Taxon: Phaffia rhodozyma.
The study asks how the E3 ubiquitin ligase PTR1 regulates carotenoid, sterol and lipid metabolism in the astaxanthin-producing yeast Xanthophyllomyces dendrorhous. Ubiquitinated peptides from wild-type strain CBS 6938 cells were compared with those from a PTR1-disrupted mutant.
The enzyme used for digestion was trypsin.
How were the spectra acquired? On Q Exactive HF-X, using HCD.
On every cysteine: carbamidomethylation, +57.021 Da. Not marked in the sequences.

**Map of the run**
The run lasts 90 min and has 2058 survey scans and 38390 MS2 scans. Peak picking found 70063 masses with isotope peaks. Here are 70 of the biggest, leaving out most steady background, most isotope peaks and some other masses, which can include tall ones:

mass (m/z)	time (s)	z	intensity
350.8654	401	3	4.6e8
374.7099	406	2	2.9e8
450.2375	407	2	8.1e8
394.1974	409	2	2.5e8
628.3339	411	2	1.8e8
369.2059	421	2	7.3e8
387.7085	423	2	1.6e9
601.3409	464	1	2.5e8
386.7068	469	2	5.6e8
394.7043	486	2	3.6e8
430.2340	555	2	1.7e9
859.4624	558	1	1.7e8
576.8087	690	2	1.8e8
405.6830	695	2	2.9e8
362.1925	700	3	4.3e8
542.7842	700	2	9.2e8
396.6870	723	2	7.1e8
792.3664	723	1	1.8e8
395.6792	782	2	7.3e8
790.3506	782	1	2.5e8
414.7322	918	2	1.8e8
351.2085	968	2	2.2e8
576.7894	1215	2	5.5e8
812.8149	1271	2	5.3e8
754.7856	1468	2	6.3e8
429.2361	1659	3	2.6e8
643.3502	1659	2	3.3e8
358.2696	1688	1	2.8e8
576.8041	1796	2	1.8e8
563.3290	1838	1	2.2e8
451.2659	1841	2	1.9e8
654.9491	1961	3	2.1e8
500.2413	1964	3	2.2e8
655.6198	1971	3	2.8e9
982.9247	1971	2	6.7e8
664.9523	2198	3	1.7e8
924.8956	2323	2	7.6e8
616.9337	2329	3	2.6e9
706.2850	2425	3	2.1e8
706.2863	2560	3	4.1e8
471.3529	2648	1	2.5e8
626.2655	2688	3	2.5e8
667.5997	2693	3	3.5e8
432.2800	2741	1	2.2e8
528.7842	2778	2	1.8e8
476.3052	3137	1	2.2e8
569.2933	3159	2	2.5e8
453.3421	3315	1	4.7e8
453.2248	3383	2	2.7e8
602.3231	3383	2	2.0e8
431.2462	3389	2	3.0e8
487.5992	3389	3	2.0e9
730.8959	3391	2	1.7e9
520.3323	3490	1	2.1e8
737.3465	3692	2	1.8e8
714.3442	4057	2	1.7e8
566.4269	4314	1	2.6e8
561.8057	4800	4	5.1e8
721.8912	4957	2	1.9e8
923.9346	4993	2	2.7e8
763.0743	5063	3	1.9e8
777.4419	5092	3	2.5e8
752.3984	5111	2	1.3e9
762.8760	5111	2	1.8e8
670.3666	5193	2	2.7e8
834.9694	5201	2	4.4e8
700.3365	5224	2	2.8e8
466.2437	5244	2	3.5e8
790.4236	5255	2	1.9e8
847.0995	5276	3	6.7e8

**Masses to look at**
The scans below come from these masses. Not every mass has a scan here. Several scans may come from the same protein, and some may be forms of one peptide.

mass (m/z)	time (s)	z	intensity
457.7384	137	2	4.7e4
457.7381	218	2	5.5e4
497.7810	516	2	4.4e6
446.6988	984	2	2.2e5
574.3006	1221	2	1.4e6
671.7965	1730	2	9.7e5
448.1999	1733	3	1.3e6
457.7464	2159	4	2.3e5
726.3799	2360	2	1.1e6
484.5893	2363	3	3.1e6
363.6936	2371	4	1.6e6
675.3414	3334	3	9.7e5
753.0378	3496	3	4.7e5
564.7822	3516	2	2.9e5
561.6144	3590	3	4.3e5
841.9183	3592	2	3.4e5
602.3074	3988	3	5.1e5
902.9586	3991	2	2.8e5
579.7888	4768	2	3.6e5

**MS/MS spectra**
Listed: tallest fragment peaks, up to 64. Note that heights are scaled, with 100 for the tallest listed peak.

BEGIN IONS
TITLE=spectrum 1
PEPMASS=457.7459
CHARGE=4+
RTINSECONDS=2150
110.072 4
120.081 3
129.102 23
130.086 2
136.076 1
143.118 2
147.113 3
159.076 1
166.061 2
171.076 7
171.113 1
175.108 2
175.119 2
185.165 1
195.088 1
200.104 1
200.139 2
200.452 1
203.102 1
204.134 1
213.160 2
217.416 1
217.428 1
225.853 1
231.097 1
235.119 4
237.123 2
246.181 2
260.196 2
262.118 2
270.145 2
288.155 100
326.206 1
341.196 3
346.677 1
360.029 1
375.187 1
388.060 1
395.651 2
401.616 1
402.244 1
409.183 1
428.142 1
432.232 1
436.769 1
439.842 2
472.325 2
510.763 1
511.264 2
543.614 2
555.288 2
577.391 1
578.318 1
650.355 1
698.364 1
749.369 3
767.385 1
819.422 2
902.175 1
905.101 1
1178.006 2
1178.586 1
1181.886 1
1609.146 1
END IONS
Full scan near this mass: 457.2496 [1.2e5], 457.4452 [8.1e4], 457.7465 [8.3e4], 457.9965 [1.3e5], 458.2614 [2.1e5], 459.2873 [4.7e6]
Labelled peaks: [(288.155, "y8^3"), (129.102, "y1-H2O"), (235.119, "int. PH"), (110.072, "immonium H"), (147.113, "y1"), (120.081, "immonium F"), (341.196, "y3"), (749.369, "y7"), (130.086, "y1-NH3"), (511.264, "y14^3"), (262.118, "int. FN"), (200.139, "b2"), (555.288, "y5"), (543.614, "y15^3"), (143.118, "int. IG-CO"), (171.113, "int. IG"), (159.076, "int. GT"), (510.763, "y10^2"), (375.187, "y7^2"), (409.183, "int. GHVD"), (204.134, "y2"), (346.677, "y6^2"), (195.088, "int. GH")]
Proposed sequence: AKPHFNIGTIGHVDHGK
Confidence: high
Protein: Elongation factor Tu (A0A0F7SMP1, Phaffia rhodozyma)

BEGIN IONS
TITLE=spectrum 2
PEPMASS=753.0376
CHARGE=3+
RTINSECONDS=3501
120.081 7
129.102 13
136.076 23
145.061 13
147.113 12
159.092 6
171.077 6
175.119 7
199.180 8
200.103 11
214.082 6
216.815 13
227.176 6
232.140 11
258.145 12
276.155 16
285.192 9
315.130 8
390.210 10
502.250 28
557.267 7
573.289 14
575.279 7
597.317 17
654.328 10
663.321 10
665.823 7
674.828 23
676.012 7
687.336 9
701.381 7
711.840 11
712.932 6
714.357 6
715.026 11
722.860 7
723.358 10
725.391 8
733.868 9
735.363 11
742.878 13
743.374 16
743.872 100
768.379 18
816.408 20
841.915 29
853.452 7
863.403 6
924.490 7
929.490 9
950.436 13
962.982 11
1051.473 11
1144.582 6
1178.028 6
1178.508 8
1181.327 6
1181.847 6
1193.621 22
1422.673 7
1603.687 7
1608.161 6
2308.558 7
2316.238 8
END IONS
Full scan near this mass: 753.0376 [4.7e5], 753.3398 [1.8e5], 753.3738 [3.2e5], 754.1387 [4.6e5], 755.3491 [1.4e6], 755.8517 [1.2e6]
Labelled peaks: [(841.915, "y14^2"), (502.250, "y4"), (136.076, "immonium Y"), (816.408, "y7"), (768.379, "y13^2"), (276.155, "y2"), (573.289, "y5"), (145.061, "b2"), (129.102, "y1-H2O"), (147.113, "y1"), (258.145, "y2-H2O"), (962.982, "y15^2"), (711.840, "y12^2"), (654.328, "y11^2"), (929.490, "y8"), (315.130, "b4-H2O"), (701.381, "y6"), (575.279, "b5"), (557.267, "b9^2"), (120.081, "immonium F"), (676.012, "y16^3"), (1422.673, "y12"), (1144.582, "y10"), (214.082, "b3-H2O")]
Proposed sequence: SGSTK[+114.0429]FIDYSQIDKAPEEK
Confidence: high
Protein: Elongation factor Tu (A0A0F7SMP1, Phaffia rhodozyma)

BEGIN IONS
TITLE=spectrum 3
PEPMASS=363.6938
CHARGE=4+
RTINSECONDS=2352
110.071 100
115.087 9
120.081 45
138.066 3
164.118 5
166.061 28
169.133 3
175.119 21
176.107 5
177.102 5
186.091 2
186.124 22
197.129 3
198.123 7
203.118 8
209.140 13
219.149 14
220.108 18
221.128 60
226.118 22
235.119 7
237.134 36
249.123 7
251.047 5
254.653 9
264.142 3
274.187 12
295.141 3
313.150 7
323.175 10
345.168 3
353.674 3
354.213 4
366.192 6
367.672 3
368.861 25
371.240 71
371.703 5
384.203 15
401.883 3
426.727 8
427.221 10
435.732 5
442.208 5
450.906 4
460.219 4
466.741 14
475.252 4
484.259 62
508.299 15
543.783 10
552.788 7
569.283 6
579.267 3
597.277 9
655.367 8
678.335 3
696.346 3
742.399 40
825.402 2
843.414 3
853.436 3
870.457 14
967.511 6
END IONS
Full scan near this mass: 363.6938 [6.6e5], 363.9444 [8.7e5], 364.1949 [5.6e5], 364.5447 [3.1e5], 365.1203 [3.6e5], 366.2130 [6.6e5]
Labelled peaks: [(110.071, "immonium H"), (371.240, "y3"), (484.259, "y8^2"), (221.128, "a2"), (120.081, "immonium F"), (742.399, "y6"), (237.134, "int. VH"), (368.861, "y9^3"), (186.124, "y3^2"), (226.118, "int. PQ"), (175.119, "y1"), (384.203, "int. FVH"), (508.299, "y4"), (870.457, "y7"), (209.140, "int. VH-CO"), (274.187, "y2"), (543.783, "y9-H2O^2"), (323.175, "y8^3"), (427.221, "y7-NH3^2"), (597.277, "int. PQSFH"), (254.653, "y4^2"), (655.367, "y5"), (426.727, "y7-H2O^2"), (552.788, "y9^2"), (235.119, "int. HP"), (198.123, "int. PQ-CO"), (249.123, "b2"), (313.150, "int. PQS"), (967.511, "y8"), (435.732, "y7^2"), (371.703, "y6^2"), (354.213, "y3-NH3"), (460.219, "int. PQSF"), (450.906, "y11^3"), (475.252, "y8-H2O^2"), (295.141, "int. PQS-H2O"), (169.133, "int. PV-CO"), (401.883, "y10^3"), (853.436, "y7-NH3"), (197.129, "int. PV")]
Proposed sequence: TFVHPQSFHPVR
Confidence: high
Protein: SAP18 (A0A0F7SLZ9, Phaffia rhodozyma)

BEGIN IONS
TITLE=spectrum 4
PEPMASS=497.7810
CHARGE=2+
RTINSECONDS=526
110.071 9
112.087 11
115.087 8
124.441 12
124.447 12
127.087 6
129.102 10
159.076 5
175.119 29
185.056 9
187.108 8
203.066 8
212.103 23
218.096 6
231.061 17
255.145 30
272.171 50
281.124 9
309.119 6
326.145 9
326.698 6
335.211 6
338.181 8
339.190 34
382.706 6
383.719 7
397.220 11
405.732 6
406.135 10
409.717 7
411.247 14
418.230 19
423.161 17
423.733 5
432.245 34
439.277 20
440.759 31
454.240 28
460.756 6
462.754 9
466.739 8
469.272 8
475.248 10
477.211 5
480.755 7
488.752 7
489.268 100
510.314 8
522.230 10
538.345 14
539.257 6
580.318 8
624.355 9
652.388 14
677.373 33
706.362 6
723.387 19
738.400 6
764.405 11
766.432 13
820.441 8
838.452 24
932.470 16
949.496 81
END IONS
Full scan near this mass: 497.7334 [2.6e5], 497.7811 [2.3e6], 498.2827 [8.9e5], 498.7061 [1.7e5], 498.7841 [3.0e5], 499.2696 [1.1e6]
Labelled peaks: no assignments
Proposed sequence: none found

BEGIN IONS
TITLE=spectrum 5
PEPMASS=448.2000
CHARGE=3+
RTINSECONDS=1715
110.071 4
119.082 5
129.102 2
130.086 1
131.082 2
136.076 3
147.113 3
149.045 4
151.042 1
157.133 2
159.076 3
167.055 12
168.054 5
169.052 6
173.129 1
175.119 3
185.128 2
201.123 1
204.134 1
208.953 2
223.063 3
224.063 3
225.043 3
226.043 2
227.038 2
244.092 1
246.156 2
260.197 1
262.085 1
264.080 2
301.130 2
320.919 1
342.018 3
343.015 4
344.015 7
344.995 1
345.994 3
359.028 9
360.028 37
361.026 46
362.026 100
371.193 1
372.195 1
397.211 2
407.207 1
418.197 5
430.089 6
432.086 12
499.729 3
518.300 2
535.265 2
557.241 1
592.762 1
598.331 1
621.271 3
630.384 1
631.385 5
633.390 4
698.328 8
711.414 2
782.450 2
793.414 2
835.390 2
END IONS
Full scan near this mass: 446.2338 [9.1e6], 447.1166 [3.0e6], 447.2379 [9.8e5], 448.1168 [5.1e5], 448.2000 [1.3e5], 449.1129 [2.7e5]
Labelled peaks: [(698.328, "y5"), (418.197, "y6^2"), (110.071, "immonium H"), (159.076, "b2"), (621.271, "y10^2"), (136.076, "immonium Y"), (175.119, "y1"), (499.729, "y7^2"), (131.082, "a2"), (835.390, "y6"), (535.265, "y4"), (592.762, "y9^2"), (557.241, "y8^2"), (407.207, "y3")]
Proposed sequence: TGADYHYQTMR
Confidence: fairly high
Protein: poly(A)-specific ribonuclease (A0A0F7SLE0, Phaffia rhodozyma)

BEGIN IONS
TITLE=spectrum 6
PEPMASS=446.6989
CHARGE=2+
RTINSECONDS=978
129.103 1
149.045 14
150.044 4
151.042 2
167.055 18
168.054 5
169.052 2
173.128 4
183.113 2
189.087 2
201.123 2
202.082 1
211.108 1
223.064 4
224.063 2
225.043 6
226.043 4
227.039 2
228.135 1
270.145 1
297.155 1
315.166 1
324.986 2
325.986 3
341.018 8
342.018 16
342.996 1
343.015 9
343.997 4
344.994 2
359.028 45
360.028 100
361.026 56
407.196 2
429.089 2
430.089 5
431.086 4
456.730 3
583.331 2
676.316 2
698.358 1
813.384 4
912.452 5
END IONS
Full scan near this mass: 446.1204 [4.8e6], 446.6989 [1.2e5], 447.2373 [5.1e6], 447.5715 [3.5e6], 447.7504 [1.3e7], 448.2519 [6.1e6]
Labelled peaks: [(676.316, "y6"), (189.087, "a2")]
Proposed sequence: SESGWGNR
Confidence: low
Protein: SAP18 (A0A0F7SLZ9, Phaffia rhodozyma), if the peptide is right

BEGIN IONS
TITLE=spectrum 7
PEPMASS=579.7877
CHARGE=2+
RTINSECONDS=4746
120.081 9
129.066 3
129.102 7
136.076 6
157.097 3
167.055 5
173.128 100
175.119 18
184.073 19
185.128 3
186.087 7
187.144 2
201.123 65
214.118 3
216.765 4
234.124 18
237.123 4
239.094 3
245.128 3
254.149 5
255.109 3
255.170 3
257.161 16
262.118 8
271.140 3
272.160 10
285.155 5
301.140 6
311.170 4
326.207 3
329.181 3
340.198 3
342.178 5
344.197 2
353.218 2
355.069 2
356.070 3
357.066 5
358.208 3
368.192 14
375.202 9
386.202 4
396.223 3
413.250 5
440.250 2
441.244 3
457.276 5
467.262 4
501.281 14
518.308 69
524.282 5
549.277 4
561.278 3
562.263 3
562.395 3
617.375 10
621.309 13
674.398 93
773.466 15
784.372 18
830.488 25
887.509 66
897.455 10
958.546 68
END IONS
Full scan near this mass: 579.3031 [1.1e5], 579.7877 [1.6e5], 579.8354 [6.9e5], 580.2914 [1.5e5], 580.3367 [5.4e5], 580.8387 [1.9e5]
Labelled peaks: [(175.119, "y1"), (784.372, "y7"), (234.124, "a2"), (621.309, "y6"), (897.455, "y8"), (120.081, "immonium F"), (375.202, "b3"), (262.118, "b2"), (136.076, "immonium Y")]
Proposed sequence: NFLYGFGNAR
Confidence: fairly high
Protein: poly(A)-specific ribonuclease (A0A0F7SLE0, Phaffia rhodozyma)
Apparently also in the isolation window: SLAGGVGVPFVR/2 at m/z 579.84, with b2 201.123, b3 272.160, b4 329.181, b5 386.202, y4 518.308, y5 617.375, y6 674.398, y7 773.466, y8 830.488, y9 887.509, y10 958.546

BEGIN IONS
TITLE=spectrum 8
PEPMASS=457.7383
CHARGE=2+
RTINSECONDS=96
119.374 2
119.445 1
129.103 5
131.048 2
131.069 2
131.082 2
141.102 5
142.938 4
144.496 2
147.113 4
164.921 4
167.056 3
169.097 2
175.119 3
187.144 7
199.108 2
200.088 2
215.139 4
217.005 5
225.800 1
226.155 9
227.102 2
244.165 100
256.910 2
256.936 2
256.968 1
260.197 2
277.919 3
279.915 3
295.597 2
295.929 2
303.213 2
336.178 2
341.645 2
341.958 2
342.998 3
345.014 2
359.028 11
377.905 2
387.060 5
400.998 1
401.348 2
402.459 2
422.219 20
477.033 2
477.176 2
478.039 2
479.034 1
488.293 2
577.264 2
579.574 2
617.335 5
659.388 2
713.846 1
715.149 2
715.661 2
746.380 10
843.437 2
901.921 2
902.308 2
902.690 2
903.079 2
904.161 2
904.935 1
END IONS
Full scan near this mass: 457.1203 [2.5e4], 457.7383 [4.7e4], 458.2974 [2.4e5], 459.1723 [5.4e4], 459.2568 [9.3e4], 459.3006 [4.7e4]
Labelled peaks: [(422.219, "y6^2"), (746.380, "y5"), (617.335, "y4"), (141.102, "a2"), (175.119, "y1"), (169.097, "b2"), (843.437, "y6"), (488.293, "y3")]
Proposed sequence: APEEK[+114.0429]AR
Confidence: high
Protein: Elongation factor Tu (A0A0F7SMP1, Phaffia rhodozyma)

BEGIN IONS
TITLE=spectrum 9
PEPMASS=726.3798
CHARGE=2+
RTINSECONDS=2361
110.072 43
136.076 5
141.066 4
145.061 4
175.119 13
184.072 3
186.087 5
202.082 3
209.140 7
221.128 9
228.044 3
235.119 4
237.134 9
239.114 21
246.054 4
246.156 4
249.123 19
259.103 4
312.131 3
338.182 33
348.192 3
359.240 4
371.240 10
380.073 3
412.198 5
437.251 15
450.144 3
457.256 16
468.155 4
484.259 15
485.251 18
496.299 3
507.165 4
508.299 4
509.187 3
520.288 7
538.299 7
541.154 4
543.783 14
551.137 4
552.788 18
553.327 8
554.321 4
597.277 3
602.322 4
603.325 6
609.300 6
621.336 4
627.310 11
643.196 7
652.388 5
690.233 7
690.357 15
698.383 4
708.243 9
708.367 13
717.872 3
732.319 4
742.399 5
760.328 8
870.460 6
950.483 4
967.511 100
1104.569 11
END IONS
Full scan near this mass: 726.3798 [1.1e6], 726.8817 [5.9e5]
The same neutral mass as scan 3, at another charge and at about the same time. Shared peaks include that scan's y1, y3, y4, y6, y7, y8, y8^2 and y9^2.
Labelled peaks: [(967.511, "y8"), (110.072, "immonium H"), (249.123, "b2"), (485.251, "b4"), (552.788, "y9^2"), (457.256, "a4"), (484.259, "y8^2"), (543.783, "y9-H2O^2"), (175.119, "y1"), (1104.569, "y9"), (371.240, "y3"), (221.128, "a2"), (237.134, "int. VH"), (209.140, "int. VH-CO"), (870.460, "y7"), (742.399, "y6"), (235.119, "int. HP"), (950.483, "y8-NH3"), (508.299, "y4"), (602.322, "y10^2"), (348.192, "b3"), (597.277, "int. PQSFH"), (717.872, "precursor-NH3^2")]
Proposed sequence: TFVHPQSFHPVR
Confidence: high
Protein: SAP18 (A0A0F7SLZ9, Phaffia rhodozyma)

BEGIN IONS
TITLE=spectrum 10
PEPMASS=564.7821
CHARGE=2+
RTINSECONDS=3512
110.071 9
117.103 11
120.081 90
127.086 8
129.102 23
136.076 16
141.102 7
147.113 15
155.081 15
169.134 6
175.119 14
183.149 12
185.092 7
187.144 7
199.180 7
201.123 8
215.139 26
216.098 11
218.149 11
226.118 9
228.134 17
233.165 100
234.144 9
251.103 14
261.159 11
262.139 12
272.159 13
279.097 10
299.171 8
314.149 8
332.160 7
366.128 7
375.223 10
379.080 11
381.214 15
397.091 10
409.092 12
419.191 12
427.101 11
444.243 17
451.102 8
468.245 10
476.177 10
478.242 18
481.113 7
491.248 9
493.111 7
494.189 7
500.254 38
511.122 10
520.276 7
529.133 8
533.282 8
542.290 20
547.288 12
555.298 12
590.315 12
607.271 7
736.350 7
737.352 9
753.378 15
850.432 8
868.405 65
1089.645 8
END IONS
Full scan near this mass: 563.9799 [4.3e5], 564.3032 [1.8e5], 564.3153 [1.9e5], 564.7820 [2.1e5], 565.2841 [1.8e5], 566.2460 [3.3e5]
Labelled peaks: [(233.165, "a2"), (120.081, "immonium F"), (868.405, "y7"), (129.102, "y1-H2O"), (136.076, "immonium Y"), (147.113, "y1"), (753.378, "y6"), (590.315, "y5"), (262.139, "y2"), (261.159, "b2"), (375.223, "y3"), (491.248, "y8^2"), (494.189, "int. DYSQ"), (736.350, "y6-NH3"), (366.128, "int. DYS")]
Proposed sequence: FIDYSQIDK
Confidence: high
Protein: Elongation factor Tu (A0A0F7SMP1, Phaffia rhodozyma)

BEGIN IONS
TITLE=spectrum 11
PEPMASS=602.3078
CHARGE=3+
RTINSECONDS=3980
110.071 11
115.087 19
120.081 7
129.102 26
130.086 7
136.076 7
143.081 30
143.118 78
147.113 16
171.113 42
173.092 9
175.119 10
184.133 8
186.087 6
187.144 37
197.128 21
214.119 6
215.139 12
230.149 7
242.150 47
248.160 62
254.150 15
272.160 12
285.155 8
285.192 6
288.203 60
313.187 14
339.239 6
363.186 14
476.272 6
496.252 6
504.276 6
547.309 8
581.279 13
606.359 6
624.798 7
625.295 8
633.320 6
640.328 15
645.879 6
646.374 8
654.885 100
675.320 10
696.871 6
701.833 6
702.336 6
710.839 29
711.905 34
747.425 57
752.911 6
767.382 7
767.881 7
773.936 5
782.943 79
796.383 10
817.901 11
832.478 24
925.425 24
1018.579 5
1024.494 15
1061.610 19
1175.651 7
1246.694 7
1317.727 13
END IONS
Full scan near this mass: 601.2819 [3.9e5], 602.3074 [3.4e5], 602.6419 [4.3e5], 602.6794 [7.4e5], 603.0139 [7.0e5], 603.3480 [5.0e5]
Labelled peaks: [(143.118, "a2"), (288.203, "y2"), (171.113, "b2"), (710.839, "y12^2"), (925.425, "y7"), (1024.494, "y8"), (254.150, "b3-H2O"), (581.279, "y9^2"), (272.160, "b3"), (817.901, "y14^2"), (110.071, "immonium H"), (175.119, "y1"), (675.320, "y11^2"), (796.383, "y6"), (625.295, "y10^2 isotope"), (136.076, "immonium Y"), (767.881, "y13^2 isotope"), (624.798, "y10^2"), (767.382, "y13^2"), (633.320, "y5"), (504.276, "y4")]
Proposed sequence: GITIATSHVEYETDLR
Confidence: high
Protein: Elongation factor Tu (A0A0F7SMP1, Phaffia rhodozyma)

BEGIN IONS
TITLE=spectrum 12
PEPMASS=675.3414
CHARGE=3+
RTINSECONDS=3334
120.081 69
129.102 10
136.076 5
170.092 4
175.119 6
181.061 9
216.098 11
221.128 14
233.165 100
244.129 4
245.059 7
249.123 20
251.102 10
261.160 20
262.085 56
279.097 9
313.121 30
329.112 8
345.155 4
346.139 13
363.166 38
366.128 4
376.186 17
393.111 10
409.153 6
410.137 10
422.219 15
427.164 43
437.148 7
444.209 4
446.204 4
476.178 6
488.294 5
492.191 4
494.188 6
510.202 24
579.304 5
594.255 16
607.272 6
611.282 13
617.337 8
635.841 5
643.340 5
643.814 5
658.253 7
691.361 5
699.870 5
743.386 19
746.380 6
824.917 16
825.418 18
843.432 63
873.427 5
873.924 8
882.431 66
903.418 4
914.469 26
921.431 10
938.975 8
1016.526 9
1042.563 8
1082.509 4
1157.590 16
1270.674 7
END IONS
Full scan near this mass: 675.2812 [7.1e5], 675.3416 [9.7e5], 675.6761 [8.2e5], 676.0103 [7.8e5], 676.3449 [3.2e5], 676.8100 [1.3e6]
Compared with scan 8, the neutral mass is about 1109.54 Da heavier. The peaks in common include scan 8's y1, y3, y4, y5, y6 and y6^2.
Labelled peaks: [(233.165, "a2"), (120.081, "immonium F"), (882.431, "y14^2"), (843.432, "y6"), (914.469, "y7"), (261.160, "b2"), (743.386, "y12^2"), (825.418, "y6-H2O"), (376.186, "b3"), (1157.590, "y9"), (824.917, "y13^2"), (422.219, "y6^2"), (216.098, "int. SQ"), (251.102, "int. YS"), (279.097, "int. DY"), (938.975, "y15^2"), (873.924, "y14-NH3^2"), (1042.563, "y8"), (617.337, "y4"), (1270.674, "y10"), (494.188, "int. DYSQ"), (746.380, "y5"), (175.119, "y1"), (579.304, "y9^2"), (699.870, "y11^2"), (873.427, "y14-H2O^2"), (691.361, "y11-NH3^2"), (136.076, "immonium Y"), (635.841, "y10^2"), (488.294, "y3"), (244.129, "int. DK"), (444.209, "int. SQID"), (366.128, "int. DYS")]
Proposed sequence: FIDYSQIDKAPEEK[+114.0429]AR
Confidence: high
Protein: Elongation factor Tu (A0A0F7SMP1, Phaffia rhodozyma)

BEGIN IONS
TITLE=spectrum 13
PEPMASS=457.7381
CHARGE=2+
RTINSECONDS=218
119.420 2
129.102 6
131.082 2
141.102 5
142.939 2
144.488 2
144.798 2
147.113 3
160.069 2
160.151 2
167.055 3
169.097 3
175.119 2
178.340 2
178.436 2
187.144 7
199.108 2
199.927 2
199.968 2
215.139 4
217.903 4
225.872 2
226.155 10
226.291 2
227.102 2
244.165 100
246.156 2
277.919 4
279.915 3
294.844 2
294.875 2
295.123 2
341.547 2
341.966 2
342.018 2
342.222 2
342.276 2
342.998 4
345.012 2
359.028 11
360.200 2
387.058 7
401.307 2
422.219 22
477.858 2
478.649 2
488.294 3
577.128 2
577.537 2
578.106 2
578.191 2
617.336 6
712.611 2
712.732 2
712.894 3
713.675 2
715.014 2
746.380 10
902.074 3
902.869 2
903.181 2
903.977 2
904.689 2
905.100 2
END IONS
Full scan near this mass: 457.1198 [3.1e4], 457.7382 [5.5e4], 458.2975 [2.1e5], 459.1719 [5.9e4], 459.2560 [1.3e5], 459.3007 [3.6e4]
The same precursor as scan 8, but 2 min later. Recurring here: that scan's b2, y1, y3, y4, y5 and y6^2.
Labelled peaks: [(422.219, "y6^2"), (746.380, "y5"), (617.336, "y4"), (141.102, "a2"), (169.097, "b2"), (488.294, "y3"), (175.119, "y1"), (246.156, "y2")]
Proposed sequence: APEEK[+114.0429]AR
Confidence: high
Protein: Elongation factor Tu (A0A0F7SMP1, Phaffia rhodozyma)

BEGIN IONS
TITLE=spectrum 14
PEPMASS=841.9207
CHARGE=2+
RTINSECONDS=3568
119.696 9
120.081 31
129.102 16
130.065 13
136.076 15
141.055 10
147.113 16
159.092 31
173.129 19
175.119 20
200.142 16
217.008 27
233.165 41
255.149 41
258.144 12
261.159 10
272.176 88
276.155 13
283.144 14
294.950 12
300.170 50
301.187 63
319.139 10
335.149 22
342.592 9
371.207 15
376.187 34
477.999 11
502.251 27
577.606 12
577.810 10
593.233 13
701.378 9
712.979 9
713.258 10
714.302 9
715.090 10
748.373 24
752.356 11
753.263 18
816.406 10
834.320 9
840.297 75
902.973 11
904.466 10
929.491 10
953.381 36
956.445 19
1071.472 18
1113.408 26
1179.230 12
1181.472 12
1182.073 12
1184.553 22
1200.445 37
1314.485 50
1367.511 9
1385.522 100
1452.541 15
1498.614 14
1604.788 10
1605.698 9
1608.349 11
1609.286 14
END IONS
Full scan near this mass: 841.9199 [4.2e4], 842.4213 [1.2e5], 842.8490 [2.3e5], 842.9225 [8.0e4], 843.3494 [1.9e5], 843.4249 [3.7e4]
Compared with scan 10, the neutral mass is about 554.28 Da heavier. Recurring here: scan 10's b2 and y1. Moved by the same mass: that scan's y2 to 816.406 (y7 here), y3 to 929.491 (y8 here).
Labelled peaks: [(233.165, "a2"), (376.187, "b3"), (120.081, "immonium F"), (502.251, "y4"), (147.113, "y1"), (129.102, "y1-H2O"), (136.076, "immonium Y"), (276.155, "y2"), (258.144, "y2-H2O"), (929.491, "y8"), (816.406, "y7"), (261.159, "b2"), (701.378, "y6")]
Proposed sequence: FIDYSQIDKAPEEK
Confidence: high
Protein: Elongation factor Tu (A0A0F7SMP1, Phaffia rhodozyma)
Apparently also in the isolation window: WLANSCLSCEECR/2 at m/z 842.85, with y1 175.119, b2 300.170, y2 335.149, b3 371.207, y4 593.233, y5 753.263, y6 840.297, y7 953.381, y8 1113.408, y9 1200.445, y10 1314.485, y11 1385.522, y12 1498.614

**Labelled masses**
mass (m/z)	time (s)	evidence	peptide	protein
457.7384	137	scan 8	APEEK[+114.0429]AR	Elongation factor Tu (A0A0F7SMP1)
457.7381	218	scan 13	APEEK[+114.0429]AR	Elongation factor Tu (A0A0F7SMP1)
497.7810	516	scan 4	not assigned	-
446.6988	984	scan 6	SESGWGNR (uncertain)	SAP18 (A0A0F7SLZ9), if the peptide is right
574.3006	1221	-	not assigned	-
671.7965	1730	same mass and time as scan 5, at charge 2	TGADYHYQTMR	poly(A)-specific ribonuclease (A0A0F7SLE0)
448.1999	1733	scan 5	TGADYHYQTMR	poly(A)-specific ribonuclease (A0A0F7SLE0)
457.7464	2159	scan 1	AKPHFNIGTIGHVDHGK	Elongation factor Tu (A0A0F7SMP1)
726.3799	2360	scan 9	TFVHPQSFHPVR	SAP18 (A0A0F7SLZ9)
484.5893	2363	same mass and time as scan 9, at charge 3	TFVHPQSFHPVR	SAP18 (A0A0F7SLZ9)
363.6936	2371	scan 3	TFVHPQSFHPVR	SAP18 (A0A0F7SLZ9)
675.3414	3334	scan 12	FIDYSQIDKAPEEK[+114.0429]AR	Elongation factor Tu (A0A0F7SMP1)
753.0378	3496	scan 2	SGSTK[+114.0429]FIDYSQIDKAPEEK	Elongation factor Tu (A0A0F7SMP1)
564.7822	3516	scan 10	FIDYSQIDK	Elongation factor Tu (A0A0F7SMP1)
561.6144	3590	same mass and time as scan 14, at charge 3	FIDYSQIDKAPEEK	Elongation factor Tu (A0A0F7SMP1)
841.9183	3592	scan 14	FIDYSQIDKAPEEK	Elongation factor Tu (A0A0F7SMP1)
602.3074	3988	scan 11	GITIATSHVEYETDLR	Elongation factor Tu (A0A0F7SMP1)
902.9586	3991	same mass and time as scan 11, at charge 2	GITIATSHVEYETDLR	Elongation factor Tu (A0A0F7SMP1)
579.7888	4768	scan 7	NFLYGFGNAR	poly(A)-specific ribonuclease (A0A0F7SLE0)

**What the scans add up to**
- Scans 1, 2, 8, 10, 11, 12, 13 and 14: 7 peptides of Elongation factor Tu (A0A0F7SMP1, Phaffia rhodozyma). These scans cover residues 78-94 and 109-145 of its 482 residues.
- Scans 5 and 7: 2 peptides of poly(A)-specific ribonuclease (A0A0F7SLE0, Phaffia rhodozyma). These scans cover residues 84-94 and 284-293 of its 310 residues.